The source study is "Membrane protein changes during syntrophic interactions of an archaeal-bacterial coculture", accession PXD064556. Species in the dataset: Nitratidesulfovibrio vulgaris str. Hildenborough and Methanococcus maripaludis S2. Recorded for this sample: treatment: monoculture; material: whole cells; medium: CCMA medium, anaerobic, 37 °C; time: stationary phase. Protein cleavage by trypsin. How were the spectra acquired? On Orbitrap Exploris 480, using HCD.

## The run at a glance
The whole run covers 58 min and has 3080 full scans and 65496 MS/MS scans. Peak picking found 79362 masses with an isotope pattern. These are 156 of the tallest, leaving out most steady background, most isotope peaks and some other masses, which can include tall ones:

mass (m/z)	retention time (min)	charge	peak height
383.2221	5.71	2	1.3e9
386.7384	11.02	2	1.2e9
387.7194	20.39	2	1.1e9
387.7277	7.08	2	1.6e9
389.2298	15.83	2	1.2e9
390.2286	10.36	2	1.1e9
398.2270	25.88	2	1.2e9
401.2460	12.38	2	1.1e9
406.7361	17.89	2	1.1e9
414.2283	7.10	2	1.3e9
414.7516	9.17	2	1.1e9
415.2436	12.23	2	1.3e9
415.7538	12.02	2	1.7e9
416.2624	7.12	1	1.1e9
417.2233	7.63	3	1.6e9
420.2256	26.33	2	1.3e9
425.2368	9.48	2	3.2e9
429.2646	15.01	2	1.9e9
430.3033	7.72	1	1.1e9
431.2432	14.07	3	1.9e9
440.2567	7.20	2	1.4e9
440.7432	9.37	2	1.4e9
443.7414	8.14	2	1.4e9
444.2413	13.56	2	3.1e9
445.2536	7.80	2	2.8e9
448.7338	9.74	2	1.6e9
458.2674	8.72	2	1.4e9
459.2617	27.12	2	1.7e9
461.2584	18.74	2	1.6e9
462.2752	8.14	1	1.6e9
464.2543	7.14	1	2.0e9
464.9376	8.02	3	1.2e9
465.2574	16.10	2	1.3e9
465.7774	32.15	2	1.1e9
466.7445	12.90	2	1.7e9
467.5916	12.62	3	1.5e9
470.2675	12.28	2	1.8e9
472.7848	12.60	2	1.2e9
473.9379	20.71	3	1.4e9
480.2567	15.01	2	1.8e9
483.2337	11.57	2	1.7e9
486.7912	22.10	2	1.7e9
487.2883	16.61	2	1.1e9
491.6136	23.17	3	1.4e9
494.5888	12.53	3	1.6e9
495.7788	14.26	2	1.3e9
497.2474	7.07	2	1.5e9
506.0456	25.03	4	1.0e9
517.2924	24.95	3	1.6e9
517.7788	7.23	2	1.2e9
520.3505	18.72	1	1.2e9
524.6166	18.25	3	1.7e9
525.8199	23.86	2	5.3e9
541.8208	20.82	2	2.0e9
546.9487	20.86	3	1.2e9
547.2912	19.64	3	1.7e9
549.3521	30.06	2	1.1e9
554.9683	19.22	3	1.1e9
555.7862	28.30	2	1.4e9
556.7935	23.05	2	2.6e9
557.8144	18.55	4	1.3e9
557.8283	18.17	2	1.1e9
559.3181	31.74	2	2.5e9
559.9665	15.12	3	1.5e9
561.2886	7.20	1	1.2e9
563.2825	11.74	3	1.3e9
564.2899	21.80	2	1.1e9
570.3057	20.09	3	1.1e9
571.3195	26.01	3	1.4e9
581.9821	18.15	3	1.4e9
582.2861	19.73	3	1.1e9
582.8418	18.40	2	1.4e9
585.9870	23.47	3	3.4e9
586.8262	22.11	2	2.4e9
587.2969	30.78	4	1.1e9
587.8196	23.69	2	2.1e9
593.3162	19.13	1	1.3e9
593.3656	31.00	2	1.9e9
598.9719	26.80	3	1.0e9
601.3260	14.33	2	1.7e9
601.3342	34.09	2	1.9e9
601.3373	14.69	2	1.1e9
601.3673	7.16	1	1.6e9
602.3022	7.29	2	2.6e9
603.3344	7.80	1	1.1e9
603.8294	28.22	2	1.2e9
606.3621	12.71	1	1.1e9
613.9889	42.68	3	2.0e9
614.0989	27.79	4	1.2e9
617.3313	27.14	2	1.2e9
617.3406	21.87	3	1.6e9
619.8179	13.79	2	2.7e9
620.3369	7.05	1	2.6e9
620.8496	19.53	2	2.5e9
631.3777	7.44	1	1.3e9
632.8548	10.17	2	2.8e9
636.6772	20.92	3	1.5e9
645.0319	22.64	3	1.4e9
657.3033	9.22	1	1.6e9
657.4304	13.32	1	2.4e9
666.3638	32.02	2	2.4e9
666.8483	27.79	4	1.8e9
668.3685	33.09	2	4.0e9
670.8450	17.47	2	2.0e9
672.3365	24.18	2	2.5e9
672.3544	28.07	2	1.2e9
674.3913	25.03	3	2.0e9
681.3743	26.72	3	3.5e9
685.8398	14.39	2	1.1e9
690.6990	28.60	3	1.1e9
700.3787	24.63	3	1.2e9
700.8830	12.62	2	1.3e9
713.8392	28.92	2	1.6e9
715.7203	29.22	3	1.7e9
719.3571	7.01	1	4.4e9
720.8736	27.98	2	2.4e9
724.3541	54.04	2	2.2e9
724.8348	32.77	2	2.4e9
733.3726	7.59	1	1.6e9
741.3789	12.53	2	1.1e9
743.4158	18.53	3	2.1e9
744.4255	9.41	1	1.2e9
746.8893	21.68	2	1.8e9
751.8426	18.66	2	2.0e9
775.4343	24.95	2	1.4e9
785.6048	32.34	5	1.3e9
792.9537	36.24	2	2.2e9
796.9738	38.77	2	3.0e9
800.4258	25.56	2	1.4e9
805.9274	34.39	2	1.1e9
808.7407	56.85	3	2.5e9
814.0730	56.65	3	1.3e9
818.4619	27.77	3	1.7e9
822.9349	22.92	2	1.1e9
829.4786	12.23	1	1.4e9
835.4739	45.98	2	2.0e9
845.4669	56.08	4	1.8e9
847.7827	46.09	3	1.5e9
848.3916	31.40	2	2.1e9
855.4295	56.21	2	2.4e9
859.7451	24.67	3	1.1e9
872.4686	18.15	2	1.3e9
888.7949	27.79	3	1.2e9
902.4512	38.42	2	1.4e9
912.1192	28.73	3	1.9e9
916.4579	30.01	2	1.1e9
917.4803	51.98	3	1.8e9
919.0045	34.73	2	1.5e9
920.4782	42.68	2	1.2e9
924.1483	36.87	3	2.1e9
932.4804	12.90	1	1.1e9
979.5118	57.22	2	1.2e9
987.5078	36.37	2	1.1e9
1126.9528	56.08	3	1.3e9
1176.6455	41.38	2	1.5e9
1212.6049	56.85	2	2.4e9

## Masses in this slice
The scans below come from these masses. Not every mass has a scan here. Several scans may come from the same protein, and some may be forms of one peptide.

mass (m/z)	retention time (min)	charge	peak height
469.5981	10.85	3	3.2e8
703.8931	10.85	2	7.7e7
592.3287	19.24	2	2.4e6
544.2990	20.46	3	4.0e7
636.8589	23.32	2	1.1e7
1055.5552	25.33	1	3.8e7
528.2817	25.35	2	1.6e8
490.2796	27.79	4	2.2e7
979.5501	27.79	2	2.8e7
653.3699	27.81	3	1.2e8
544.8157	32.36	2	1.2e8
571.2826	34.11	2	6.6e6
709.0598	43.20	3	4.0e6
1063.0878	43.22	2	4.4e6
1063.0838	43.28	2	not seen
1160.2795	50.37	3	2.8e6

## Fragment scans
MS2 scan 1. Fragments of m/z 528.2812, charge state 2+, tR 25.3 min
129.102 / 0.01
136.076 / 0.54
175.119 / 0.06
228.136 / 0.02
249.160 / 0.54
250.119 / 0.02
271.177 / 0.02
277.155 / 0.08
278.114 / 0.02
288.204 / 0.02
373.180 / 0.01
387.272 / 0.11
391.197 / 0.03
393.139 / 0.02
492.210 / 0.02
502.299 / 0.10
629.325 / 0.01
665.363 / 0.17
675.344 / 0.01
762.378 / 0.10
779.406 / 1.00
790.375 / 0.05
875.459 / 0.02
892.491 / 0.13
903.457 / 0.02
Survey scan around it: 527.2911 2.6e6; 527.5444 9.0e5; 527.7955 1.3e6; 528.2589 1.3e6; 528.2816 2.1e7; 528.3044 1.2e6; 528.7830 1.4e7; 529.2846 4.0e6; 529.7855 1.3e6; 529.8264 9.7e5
Proposed sequence: YINYDVIR
How sure: 0.99
Could also be: none close
From: Dihydroxy-acid dehydratase (ilvD, Q6M0F3)
Fragment matches: 175.119 y1 | 288.204 y2 | 387.272 y3 | 502.299 y4 | 665.363 y5 | 779.406 y6 | 892.491 y7 | 277.155 b2 | 391.197 b3 | 271.177 y2-NH3 | 762.378 y6-NH3 | 875.459 y7-NH3 | 249.160 a2 | 228.136 IN internal | 250.119 NY-CO internal | 278.114 NY internal | 393.139 NYD internal | 492.210 NYDV internal | 136.076 imm Y

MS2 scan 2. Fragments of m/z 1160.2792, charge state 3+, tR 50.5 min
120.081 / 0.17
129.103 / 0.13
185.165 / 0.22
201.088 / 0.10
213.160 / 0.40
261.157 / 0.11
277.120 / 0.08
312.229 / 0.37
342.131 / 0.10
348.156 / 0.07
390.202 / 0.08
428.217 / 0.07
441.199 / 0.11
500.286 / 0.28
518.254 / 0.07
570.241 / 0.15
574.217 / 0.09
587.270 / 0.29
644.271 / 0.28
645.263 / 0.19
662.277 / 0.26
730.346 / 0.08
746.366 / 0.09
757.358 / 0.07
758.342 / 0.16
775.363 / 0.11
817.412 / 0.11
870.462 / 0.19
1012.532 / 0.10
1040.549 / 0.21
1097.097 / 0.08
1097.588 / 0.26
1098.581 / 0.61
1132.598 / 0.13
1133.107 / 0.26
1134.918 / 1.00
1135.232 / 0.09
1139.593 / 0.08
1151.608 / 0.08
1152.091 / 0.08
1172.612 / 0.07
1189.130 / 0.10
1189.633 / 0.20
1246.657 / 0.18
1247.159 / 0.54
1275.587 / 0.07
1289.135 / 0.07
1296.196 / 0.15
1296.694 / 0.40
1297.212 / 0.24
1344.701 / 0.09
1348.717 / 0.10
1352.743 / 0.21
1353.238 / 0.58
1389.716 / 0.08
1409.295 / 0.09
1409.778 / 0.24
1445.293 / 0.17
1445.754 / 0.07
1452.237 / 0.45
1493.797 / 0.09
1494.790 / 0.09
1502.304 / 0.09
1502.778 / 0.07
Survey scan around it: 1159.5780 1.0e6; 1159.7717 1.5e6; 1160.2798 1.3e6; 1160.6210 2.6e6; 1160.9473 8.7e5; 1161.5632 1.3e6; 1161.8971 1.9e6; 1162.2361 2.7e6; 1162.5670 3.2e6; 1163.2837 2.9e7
Proposed sequence: EAFENAILVDLALGGSTNTTLHIPAIANEIENK
How sure: 0.99
Could also be: none close
From: Dihydroxy-acid dehydratase (ilvD, Q6M0F3)
Fragment matches: 261.157 y2 | 390.202 y3 | 746.366 y6 | 817.412 y7 | 1098.581 y10 | 1348.717 y12 | 1040.549 y20²⁺ | 1097.097 y21²⁺ | 1132.598 y22²⁺ | 1189.130 y23²⁺ | 1246.657 y24²⁺ | 1296.196 y25²⁺ | 1352.743 y26²⁺ | 1409.295 y27²⁺ | 201.088 b2 | 348.156 b3 | 662.277 b6 | 775.363 b7 | 129.103 y1-H2O | 574.217 b5-NH3 | 644.271 b6-H2O | 645.263 b6-NH3 | 757.358 b7-H2O | 758.342 b7-NH3 | 428.217 ENAI internal | 120.081 imm F | 1133.107 y22²⁺ iso1 | 1189.633 y23²⁺ iso1 | 1296.694 y25²⁺ iso1 | 1353.238 y26²⁺ iso1

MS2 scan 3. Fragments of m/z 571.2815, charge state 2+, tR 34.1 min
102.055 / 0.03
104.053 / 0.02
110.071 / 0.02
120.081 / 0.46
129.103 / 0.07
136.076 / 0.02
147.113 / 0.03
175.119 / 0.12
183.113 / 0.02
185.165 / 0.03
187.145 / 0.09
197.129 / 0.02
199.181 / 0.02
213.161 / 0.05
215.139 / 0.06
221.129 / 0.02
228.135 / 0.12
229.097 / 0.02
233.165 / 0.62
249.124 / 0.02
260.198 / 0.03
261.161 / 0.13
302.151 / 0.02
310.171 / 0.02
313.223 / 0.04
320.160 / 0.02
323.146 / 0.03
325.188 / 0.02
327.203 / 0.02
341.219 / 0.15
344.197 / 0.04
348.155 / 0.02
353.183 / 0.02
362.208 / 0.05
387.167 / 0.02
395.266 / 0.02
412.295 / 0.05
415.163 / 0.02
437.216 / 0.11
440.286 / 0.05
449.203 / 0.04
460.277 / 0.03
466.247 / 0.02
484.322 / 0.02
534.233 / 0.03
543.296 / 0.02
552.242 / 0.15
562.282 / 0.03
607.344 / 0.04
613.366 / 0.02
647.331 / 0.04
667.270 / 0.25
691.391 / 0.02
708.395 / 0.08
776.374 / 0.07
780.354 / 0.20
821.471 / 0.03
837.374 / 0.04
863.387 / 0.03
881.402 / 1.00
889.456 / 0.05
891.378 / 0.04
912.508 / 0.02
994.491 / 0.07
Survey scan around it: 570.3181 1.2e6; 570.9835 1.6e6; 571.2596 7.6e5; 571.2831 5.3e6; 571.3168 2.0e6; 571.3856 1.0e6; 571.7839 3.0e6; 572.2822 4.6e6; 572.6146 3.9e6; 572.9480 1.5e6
Proposed sequence: FITLDDFDR
How sure: 0.99
Could also be: none close
From: Dihydroxy-acid dehydratase (ilvD, Q6M0F3)
Fragment matches: 175.119 y1 | 437.216 y3 | 552.242 y4 | 667.270 y5 | 780.354 y6 | 881.402 y7 | 994.491 y8 | 261.161 b2 | 362.208 b3 | 534.233 y4-H2O | 863.387 y7-H2O | 344.197 b3-H2O | 233.165 a2 | 562.282 p-H2O²⁺ | 187.145 IT-CO internal | 197.129 IT-H2O internal | 215.139 IT internal | 120.081 imm F

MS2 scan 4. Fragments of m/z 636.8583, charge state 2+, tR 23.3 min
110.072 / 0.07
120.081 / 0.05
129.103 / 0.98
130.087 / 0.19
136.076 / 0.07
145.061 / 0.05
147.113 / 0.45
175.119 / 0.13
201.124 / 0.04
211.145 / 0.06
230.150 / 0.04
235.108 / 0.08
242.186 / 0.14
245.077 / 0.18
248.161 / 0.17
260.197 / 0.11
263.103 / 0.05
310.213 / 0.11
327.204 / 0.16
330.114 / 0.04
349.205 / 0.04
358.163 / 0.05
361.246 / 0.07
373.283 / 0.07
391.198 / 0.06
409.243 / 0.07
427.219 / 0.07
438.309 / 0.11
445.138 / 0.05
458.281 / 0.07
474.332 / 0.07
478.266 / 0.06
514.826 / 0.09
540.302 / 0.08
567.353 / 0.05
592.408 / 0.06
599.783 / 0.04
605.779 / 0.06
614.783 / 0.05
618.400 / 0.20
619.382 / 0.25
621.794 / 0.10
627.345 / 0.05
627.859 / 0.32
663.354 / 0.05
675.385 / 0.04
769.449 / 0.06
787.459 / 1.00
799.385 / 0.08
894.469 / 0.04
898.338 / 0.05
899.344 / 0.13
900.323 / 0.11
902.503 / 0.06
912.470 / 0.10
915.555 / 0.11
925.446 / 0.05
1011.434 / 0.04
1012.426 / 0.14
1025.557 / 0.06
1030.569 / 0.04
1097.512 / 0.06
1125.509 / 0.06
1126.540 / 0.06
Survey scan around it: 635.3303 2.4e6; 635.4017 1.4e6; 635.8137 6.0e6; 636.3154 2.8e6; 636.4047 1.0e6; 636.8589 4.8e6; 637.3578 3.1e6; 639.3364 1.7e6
Proposed sequence: EDLKPTDILTK
How sure: 0.99
Could also be: none close
From: Dihydroxy-acid dehydratase (ilvD, Q6M0F3)
Fragment matches: 147.113 y1 | 248.161 y2 | 361.246 y3 | 474.332 y4 | 787.459 y7 | 915.555 y8 | 458.281 y8²⁺ | 514.826 y9²⁺ | 245.077 b2 | 358.163 b3 | 799.385 b7 | 912.470 b8 | 1025.557 b9 | 129.103 y1-H2O | 130.087 y1-NH3 | 230.150 y2-H2O | 769.449 y7-H2O | 242.186 LK internal | 327.204 KPT internal | 427.219 PTDI internal | 540.302 PTDIL internal

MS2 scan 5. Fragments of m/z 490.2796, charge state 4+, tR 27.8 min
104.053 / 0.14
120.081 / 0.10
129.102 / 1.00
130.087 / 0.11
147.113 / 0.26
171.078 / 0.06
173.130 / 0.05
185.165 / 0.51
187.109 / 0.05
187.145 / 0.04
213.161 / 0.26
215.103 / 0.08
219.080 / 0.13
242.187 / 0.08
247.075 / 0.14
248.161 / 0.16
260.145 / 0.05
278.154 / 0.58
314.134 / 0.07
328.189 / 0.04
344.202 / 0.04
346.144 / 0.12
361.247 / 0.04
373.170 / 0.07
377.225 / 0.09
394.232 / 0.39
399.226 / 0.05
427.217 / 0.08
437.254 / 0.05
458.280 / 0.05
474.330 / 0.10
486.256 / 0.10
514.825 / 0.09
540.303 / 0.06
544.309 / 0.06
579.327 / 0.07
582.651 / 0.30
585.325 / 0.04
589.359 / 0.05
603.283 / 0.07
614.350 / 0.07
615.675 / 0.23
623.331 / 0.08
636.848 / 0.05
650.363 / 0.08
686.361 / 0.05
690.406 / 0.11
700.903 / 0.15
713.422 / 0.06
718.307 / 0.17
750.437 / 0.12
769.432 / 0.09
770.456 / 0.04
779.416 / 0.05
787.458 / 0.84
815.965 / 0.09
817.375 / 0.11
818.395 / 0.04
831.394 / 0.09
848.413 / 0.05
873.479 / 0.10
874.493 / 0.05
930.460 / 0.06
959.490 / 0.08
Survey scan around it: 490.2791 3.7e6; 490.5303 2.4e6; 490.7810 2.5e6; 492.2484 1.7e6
Relative to scan 4, the neutral mass is about 685.39 Da heavier. Recurring here: scan 4's y1, y2, y3, y4, y7, y8²⁺ and y9²⁺. Shifted by that mass: scan 4's b2 to 930.460 (b8 here).
Proposed sequence: IVDMVKEDLKPTDILTK
How sure: 0.99
Could also be: none close
From: Dihydroxy-acid dehydratase (ilvD, Q6M0F3)
Fragment matches: 147.113 y1 | 248.161 y2 | 361.247 y3 | 474.330 y4 | 589.359 y5 | 690.406 y6 | 787.458 y7 | 394.232 y7²⁺ | 458.280 y8²⁺ | 514.825 y9²⁺ | 636.848 y11²⁺ | 700.903 y12²⁺ | 750.437 y13²⁺ | 815.965 y14²⁺ | 544.309 y14³⁺ | 873.479 y15²⁺ | 582.651 y15³⁺ | 615.675 y16³⁺ | 213.161 b2 | 328.189 b3 | 930.460 b8 | 129.102 y1-H2O | 130.087 y1-NH3 | 185.165 a2 | 187.109 VD-CO internal | 215.103 VD internal | 219.080 DM-CO internal | 242.187 LK internal | 247.075 DM internal | 314.134 PTD internal | 346.144 VDM internal | 427.217 PTDI internal | 486.256 KEDL internal | 540.303 PTDIL internal | 104.053 imm M

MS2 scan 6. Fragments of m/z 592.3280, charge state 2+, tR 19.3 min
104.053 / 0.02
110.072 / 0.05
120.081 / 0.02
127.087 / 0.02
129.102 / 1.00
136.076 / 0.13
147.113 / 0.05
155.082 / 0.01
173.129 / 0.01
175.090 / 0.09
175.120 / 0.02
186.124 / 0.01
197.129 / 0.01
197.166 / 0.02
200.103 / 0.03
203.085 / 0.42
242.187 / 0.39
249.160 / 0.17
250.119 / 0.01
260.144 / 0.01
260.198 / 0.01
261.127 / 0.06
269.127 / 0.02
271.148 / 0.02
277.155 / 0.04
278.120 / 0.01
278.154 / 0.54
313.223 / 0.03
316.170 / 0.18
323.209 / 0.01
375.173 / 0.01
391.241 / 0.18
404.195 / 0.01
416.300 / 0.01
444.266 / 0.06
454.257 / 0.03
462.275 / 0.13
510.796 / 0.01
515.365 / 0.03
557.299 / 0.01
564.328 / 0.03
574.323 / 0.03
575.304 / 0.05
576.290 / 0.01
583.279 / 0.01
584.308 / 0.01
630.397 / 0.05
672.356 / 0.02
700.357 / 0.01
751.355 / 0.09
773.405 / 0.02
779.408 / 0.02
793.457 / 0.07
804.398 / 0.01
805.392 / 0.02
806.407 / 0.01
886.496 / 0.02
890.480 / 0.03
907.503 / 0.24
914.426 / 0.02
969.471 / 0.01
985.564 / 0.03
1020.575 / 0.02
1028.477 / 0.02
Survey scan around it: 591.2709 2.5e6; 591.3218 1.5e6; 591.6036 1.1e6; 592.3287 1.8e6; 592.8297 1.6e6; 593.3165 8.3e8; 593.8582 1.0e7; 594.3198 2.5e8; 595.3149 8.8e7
Against scan 1, this peptide measures about 128.09 Da heavier. The peaks in common include that scan's b2. Moved by the same mass: scan 1's y2 to 416.300 (y3 here), y3 to 515.365 (y4 here), y4 to 630.397 (y5 here), y5 to 793.457 (y6 here), y6 to 907.503 (y7 here).
Proposed sequence: YINYDVIRK
How sure: 0.99
Could also be: none close
From: Dihydroxy-acid dehydratase (ilvD, Q6M0F3)
Fragment matches: 147.113 y1 | 416.300 y3 | 515.365 y4 | 630.397 y5 | 793.457 y6 | 907.503 y7 | 454.257 y7²⁺ | 1020.575 y8 | 510.796 y8²⁺ | 277.155 b2 | 129.102 y1-H2O | 890.480 y7-NH3 | 249.160 a2 | 136.076 imm Y

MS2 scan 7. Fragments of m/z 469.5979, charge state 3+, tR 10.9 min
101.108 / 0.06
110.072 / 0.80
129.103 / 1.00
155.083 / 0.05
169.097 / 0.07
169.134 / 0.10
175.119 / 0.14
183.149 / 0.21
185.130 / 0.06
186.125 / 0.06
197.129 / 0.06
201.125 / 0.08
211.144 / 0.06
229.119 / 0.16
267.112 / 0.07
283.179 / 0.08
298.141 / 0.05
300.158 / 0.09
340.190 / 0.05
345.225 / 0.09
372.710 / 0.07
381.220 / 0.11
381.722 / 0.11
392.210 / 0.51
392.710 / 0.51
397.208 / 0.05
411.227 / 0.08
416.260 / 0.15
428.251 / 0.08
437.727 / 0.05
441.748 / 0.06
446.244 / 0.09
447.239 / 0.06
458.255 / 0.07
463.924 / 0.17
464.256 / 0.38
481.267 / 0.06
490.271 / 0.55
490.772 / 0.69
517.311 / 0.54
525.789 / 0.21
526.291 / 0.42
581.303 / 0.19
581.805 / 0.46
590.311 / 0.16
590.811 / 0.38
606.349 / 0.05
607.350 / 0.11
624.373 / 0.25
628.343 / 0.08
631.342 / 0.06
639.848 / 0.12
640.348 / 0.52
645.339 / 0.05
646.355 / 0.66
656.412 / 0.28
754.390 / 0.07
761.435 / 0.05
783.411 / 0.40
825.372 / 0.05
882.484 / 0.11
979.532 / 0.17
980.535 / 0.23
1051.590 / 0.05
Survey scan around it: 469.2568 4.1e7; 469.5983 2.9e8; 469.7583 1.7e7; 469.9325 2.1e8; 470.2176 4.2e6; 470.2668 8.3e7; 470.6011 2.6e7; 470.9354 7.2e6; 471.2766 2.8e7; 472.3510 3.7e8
Proposed sequence: KVEAPVHETAGLR
How sure: 0.99
Could also be: none close
From: Dihydroxy-acid dehydratase (ilvD, Q6M0F3)
Fragment matches: 175.119 y1 | 345.225 y3 | 416.260 y4 | 517.311 y5 | 646.355 y6 | 783.411 y7 | 392.210 y7²⁺ | 882.484 y8 | 441.748 y8²⁺ | 979.532 y9 | 490.271 y9²⁺ | 525.789 y10²⁺ | 590.311 y11²⁺ | 639.848 y12²⁺ | 428.251 b4 | 624.373 b6 | 761.435 b7 | 381.220 b7²⁺ | 628.343 y6-H2O | 481.267 y9-H2O²⁺ | 581.303 y11-H2O²⁺ | 211.144 b2-NH3 | 340.190 b3-NH3 | 411.227 b4-NH3 | 607.350 b6-NH3 | 372.710 b7-NH3²⁺ | 101.108 a1 | 463.924 p-NH3³⁺ | 169.097 AP internal | 169.134 PV-CO internal | 197.129 PV internal | 201.125 VE-CO internal | 229.119 VE internal | 267.112 HE internal | 298.141 EAP internal | 300.158 VEA internal | 397.208 VEAP internal | 110.072 imm H | 392.710 y7²⁺ iso1

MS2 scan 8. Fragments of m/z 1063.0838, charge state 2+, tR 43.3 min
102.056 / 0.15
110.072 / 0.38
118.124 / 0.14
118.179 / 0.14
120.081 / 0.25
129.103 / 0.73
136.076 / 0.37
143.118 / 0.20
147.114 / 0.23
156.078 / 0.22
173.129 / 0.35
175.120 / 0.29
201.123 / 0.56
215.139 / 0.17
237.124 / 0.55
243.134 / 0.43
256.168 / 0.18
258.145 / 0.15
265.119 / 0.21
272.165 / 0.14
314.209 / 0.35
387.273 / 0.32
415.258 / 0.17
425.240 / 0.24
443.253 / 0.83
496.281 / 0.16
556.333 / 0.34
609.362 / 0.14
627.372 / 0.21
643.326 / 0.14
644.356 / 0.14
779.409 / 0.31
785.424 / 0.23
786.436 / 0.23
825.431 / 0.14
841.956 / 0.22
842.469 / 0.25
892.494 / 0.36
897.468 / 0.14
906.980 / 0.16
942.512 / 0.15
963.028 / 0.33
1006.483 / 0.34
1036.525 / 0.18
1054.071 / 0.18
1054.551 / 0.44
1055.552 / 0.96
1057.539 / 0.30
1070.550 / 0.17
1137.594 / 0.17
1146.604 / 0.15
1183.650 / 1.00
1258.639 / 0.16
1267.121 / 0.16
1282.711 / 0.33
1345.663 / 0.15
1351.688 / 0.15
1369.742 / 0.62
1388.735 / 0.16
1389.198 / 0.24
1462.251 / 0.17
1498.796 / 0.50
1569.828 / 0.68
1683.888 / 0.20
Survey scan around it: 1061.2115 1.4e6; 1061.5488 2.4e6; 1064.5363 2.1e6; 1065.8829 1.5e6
Proposed sequence: SILEIAESVKYINYDVIR
How sure: 0.50
Could also be: SLLEIAESVKYINYDVIR, probability 0.50
Leucine and isoleucine cannot be told apart here.
From: Dihydroxy-acid dehydratase (ilvD, Q6M0F3)
Fragment matches under the best match: 175.120 y1 | 387.273 y3 | 779.409 y6 | 892.494 y7 | 1055.552 y8 | 1183.650 y9 | 1282.711 y10 | 1369.742 y11 | 1498.796 y12 | 1569.828 y13 | 785.424 y13²⁺ | 841.956 y14²⁺ | 963.028 y16²⁺ | 201.123 b2 | 314.209 b3 | 443.253 b4 | 556.333 b5 | 627.372 b6 | 942.512 b9 | 897.468 y15-H2O²⁺ | 425.240 b4-H2O | 609.362 b6-H2O | 825.431 b8-H2O | 173.129 a2 | 415.258 a4 | 1054.071 p-H2O²⁺ | 1054.551 p-NH3²⁺ | 215.139 LE-CO internal | 243.134 LE internal | 102.056 imm E | 136.076 imm Y

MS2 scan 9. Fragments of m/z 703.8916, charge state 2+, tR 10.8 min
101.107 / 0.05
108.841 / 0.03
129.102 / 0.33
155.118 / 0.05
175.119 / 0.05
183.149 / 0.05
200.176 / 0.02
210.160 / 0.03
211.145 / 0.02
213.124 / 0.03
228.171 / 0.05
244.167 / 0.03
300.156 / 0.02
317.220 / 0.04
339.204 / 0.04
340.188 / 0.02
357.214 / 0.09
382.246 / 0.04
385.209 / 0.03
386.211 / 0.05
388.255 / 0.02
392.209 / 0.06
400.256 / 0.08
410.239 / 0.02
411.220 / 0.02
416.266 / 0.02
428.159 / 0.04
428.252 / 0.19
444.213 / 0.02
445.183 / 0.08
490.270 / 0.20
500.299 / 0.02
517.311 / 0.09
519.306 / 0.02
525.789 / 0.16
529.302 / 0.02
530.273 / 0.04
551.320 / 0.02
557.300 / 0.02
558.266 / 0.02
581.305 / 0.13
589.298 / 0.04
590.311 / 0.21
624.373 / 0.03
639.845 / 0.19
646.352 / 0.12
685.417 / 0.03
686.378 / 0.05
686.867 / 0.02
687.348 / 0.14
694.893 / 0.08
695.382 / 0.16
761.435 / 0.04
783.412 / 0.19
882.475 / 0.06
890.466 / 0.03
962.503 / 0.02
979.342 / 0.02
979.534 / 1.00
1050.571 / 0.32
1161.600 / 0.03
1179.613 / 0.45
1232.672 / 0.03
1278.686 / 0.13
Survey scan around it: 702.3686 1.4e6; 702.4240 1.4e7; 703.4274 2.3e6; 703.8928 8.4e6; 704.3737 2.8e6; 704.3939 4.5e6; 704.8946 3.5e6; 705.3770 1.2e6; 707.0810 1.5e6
The same neutral mass as scan 7, at another charge and at about the same time. Recurring here: that scan's y7, y7²⁺, y8, y9, y9²⁺, y10²⁺, y11²⁺ and y12²⁺.
Proposed sequence: KVEAPVHETAGLR
How sure: 0.99
Could also be: none close
From: Dihydroxy-acid dehydratase (ilvD, Q6M0F3)
Fragment matches: 175.119 y1 | 416.266 y4 | 517.311 y5 | 646.352 y6 | 783.412 y7 | 392.209 y7²⁺ | 882.475 y8 | 979.534 y9 | 490.270 y9²⁺ | 1050.571 y10 | 525.789 y10²⁺ | 1179.613 y11 | 590.311 y11²⁺ | 1278.686 y12 | 639.845 y12²⁺ | 228.171 b2 | 357.214 b3 | 428.252 b4 | 624.373 b6 | 761.435 b7 | 890.466 b8 | 1232.672 b12 | 962.503 y9-NH3 | 1161.600 y11-H2O | 581.305 y11-H2O²⁺ | 210.160 b2-H2O | 211.145 b2-NH3 | 339.204 b3-H2O | 340.188 b3-NH3 | 410.239 b4-H2O | 411.220 b4-NH3 | 101.107 a1 | 200.176 a2 | 400.256 a4 | 694.893 p-H2O²⁺ | 695.382 p-NH3²⁺ | 300.156 VEA internal

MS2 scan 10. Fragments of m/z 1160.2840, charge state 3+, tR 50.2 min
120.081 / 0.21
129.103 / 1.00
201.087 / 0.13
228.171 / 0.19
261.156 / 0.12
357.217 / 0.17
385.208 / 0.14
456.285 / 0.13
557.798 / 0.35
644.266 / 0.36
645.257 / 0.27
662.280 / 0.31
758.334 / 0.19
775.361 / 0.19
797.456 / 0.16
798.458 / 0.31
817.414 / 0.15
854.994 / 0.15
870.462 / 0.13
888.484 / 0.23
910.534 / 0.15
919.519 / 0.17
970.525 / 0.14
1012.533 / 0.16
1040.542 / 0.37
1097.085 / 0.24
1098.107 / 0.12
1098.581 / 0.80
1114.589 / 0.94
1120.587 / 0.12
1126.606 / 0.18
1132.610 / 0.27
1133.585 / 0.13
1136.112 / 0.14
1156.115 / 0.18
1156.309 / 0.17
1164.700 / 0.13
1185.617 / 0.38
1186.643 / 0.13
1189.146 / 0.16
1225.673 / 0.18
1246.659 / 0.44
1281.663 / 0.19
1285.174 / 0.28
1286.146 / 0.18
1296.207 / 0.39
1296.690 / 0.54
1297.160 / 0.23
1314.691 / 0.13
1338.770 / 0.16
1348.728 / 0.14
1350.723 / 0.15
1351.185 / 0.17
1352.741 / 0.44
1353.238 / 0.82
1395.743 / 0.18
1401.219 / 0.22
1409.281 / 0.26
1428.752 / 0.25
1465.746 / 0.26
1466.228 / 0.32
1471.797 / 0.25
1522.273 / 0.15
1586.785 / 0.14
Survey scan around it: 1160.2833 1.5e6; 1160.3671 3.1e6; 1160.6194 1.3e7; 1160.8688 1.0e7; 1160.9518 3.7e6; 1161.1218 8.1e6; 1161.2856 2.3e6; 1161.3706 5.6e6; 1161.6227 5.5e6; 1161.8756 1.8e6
Same precursor as scan 2 and at about the same time. Recurring here: scan 2's y20²⁺, y21²⁺, y22²⁺, y23²⁺, y24²⁺, y25²⁺, y26²⁺ and y27²⁺.
Proposed sequence: EAFENAILVDLALGGSTNTTLHIPAIANEIENK
How sure: 0.90
Could also be: none close
From: Dihydroxy-acid dehydratase (ilvD, Q6M0F3)
Fragment matches: 261.156 y2 | 817.414 y7 | 1098.581 y10 | 1348.728 y12 | 1040.542 y20²⁺ | 1097.085 y21²⁺ | 1132.610 y22²⁺ | 1189.146 y23²⁺ | 1246.659 y24²⁺ | 1296.207 y25²⁺ | 1352.741 y26²⁺ | 1409.281 y27²⁺ | 201.087 b2 | 662.280 b6 | 775.361 b7 | 129.103 y1-H2O | 644.266 b6-H2O | 645.257 b6-NH3 | 758.334 b7-NH3 | 120.081 imm F | 1353.238 y26²⁺ iso1

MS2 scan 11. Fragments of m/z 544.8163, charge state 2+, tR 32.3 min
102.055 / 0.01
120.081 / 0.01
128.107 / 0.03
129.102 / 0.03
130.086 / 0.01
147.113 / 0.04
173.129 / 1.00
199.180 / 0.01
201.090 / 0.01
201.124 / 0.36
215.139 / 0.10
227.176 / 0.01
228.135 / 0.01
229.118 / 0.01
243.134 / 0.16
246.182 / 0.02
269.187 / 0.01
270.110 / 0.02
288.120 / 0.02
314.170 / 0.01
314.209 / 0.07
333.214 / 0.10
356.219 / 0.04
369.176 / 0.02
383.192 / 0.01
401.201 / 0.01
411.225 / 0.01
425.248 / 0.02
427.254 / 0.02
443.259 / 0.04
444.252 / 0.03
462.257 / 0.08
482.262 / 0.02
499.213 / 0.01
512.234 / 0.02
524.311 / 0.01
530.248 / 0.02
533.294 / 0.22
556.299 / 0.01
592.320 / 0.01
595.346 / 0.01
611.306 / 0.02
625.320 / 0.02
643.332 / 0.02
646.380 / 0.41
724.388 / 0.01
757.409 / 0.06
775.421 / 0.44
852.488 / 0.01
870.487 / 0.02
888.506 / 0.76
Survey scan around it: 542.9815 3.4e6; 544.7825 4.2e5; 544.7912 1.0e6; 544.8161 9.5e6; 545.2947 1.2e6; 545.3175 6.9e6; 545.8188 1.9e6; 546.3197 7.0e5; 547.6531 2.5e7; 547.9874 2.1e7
Proposed sequence: SILEIAESVK
How sure: 0.50
Could also be: SLLEIAESVK, probability 0.50
Leucine and isoleucine cannot be told apart here.
From: Dihydroxy-acid dehydratase (ilvD, Q6M0F3)
Fragment matches under the best match: 147.113 y1 | 246.182 y2 | 333.214 y3 | 462.257 y4 | 533.294 y5 | 646.380 y6 | 775.421 y7 | 888.506 y8 | 201.124 b2 | 314.209 b3 | 129.102 y1-H2O | 130.086 y1-NH3 | 757.409 y7-H2O | 870.487 y8-H2O | 173.129 a2 | 199.180 IL-CO internal | 215.139 LE-CO internal | 227.176 IL internal | 243.134 LE internal | 270.110 AES-H2O internal | 288.120 AES internal | 314.170 EIA internal | 356.219 ILE internal | 401.201 IAES internal | 427.254 LEIA internal | 102.055 imm E

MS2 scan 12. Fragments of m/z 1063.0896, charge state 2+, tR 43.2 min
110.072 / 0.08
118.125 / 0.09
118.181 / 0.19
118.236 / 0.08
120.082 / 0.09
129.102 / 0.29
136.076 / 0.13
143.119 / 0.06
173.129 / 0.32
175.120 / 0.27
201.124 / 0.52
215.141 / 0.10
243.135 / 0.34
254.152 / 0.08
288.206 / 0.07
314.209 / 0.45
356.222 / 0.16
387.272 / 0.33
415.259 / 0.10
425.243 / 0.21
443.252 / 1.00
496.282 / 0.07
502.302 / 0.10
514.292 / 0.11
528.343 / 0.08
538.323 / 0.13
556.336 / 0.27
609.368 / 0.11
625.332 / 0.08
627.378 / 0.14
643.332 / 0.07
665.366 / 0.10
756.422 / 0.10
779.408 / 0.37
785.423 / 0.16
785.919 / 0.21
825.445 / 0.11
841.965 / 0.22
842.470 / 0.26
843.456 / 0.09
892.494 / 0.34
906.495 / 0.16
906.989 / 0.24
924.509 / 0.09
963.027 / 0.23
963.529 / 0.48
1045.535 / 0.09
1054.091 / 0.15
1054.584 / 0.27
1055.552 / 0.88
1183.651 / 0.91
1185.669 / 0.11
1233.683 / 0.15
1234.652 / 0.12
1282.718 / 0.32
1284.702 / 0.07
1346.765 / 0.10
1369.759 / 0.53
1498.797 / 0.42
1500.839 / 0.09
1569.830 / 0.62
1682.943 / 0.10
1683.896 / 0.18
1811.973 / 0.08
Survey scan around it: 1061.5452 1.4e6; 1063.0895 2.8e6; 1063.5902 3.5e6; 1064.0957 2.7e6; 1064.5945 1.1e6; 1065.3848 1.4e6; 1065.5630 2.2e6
Proposed sequence: SILEIAESVKYINYDVIR
How sure: 0.50
Could also be: SLLEIAESVKYINYDVIR, probability 0.50
Leucine and isoleucine cannot be told apart here.
From: Dihydroxy-acid dehydratase (ilvD, Q6M0F3)
Fragment matches under the best match: 175.120 y1 | 288.206 y2 | 387.272 y3 | 502.302 y4 | 665.366 y5 | 779.408 y6 | 892.494 y7 | 1055.552 y8 | 1183.651 y9 | 1282.718 y10 | 1369.759 y11 | 1498.797 y12 | 1569.830 y13 | 785.423 y13²⁺ | 1682.943 y14 | 841.965 y14²⁺ | 1811.973 y15 | 906.495 y15²⁺ | 963.027 y16²⁺ | 201.124 b2 | 314.209 b3 | 443.252 b4 | 556.336 b5 | 627.378 b6 | 756.422 b7 | 843.456 b8 | 1233.683 b11 | 1346.765 b12 | 425.243 b4-H2O | 538.323 b5-H2O | 609.368 b6-H2O | 825.445 b8-H2O | 924.509 b9-H2O | 173.129 a2 | 415.259 a4 | 528.343 a5 | 1054.091 p-H2O²⁺ | 1054.584 p-NH3²⁺ | 215.141 LE-CO internal | 243.135 LE internal | 356.222 ILE internal | 136.076 imm Y | 785.919 y13²⁺ iso1 | 842.470 y14²⁺ iso1 | 906.989 y15²⁺ iso1 | 963.529 y16²⁺ iso1

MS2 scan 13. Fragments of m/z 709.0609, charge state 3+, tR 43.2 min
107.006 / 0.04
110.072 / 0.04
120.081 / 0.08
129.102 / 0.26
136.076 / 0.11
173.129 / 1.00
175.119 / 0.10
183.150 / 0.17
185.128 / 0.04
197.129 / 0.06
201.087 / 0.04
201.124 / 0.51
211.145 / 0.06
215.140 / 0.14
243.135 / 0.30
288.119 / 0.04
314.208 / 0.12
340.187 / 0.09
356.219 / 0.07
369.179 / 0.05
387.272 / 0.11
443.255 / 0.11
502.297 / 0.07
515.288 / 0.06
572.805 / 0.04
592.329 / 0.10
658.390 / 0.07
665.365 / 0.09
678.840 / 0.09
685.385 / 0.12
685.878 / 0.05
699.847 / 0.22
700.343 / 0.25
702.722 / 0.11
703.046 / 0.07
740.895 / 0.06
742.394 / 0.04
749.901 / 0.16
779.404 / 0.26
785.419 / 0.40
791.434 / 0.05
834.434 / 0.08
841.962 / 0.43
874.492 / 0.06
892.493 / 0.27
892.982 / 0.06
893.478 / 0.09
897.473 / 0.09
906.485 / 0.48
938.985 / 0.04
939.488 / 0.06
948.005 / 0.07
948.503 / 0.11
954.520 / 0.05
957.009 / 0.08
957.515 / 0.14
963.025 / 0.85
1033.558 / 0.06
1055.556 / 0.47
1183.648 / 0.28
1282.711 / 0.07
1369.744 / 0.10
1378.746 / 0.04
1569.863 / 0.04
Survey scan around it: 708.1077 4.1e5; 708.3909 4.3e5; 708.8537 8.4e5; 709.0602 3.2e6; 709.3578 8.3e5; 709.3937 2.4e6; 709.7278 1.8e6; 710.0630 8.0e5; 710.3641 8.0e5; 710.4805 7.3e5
Proposed sequence: SILEIAESVKYINYDVIR
How sure: 0.50
Could also be: SLLEIAESVKYINYDVIR, probability 0.50
Leucine and isoleucine cannot be told apart here.
From: Dihydroxy-acid dehydratase (ilvD, Q6M0F3)
Fragment matches under the best match: 175.119 y1 | 387.272 y3 | 502.297 y4 | 665.365 y5 | 779.404 y6 | 892.493 y7 | 1055.556 y8 | 1183.648 y9 | 592.329 y9²⁺ | 1282.711 y10 | 1369.744 y11 | 685.385 y11²⁺ | 749.901 y12²⁺ | 785.419 y13²⁺ | 841.962 y14²⁺ | 906.485 y15²⁺ | 963.025 y16²⁺ | 201.124 b2 | 314.208 b3 | 443.255 b4 | 740.895 y12-H2O²⁺ | 897.473 y15-H2O²⁺ | 954.520 y16-NH3²⁺ | 173.129 a2 | 703.046 p-H2O³⁺ | 185.128 IA internal | 201.087 AE internal | 215.140 LE-CO internal | 243.135 LE internal | 288.119 AES internal | 356.219 ILE internal | 136.076 imm Y

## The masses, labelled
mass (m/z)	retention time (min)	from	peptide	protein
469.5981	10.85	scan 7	KVEAPVHETAGLR	ilvD
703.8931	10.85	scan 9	KVEAPVHETAGLR	ilvD
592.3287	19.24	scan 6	YINYDVIRK	ilvD
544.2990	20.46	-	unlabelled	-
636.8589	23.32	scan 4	EDLKPTDILTK	ilvD
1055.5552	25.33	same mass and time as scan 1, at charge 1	YINYDVIR	ilvD
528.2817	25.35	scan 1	YINYDVIR	ilvD
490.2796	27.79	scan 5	IVDMVKEDLKPTDILTK	ilvD
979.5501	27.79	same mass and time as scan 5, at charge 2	IVDMVKEDLKPTDILTK	ilvD
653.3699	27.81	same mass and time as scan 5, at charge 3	IVDMVKEDLKPTDILTK	ilvD
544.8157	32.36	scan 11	SILEIAESVK (I or L uncertain)	ilvD
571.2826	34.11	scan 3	FITLDDFDR	ilvD
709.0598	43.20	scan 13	SILEIAESVKYINYDVIR (I or L uncertain)	ilvD
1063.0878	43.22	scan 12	SILEIAESVKYINYDVIR (I or L uncertain)	ilvD
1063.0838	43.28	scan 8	SILEIAESVKYINYDVIR (I or L uncertain)	ilvD
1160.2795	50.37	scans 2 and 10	EAFENAILVDLALGGSTNTTLHIPAIANEIENK	ilvD

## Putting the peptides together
- Scans 1, 2, 3, 4, 5, 6, 7, 8, 9, 10, 11, 12 and 13: 9 peptides of Dihydroxy-acid dehydratase (ilvD, Q6M0F3). These scans cover residues 235-293 and 342-372 of its 550 residues.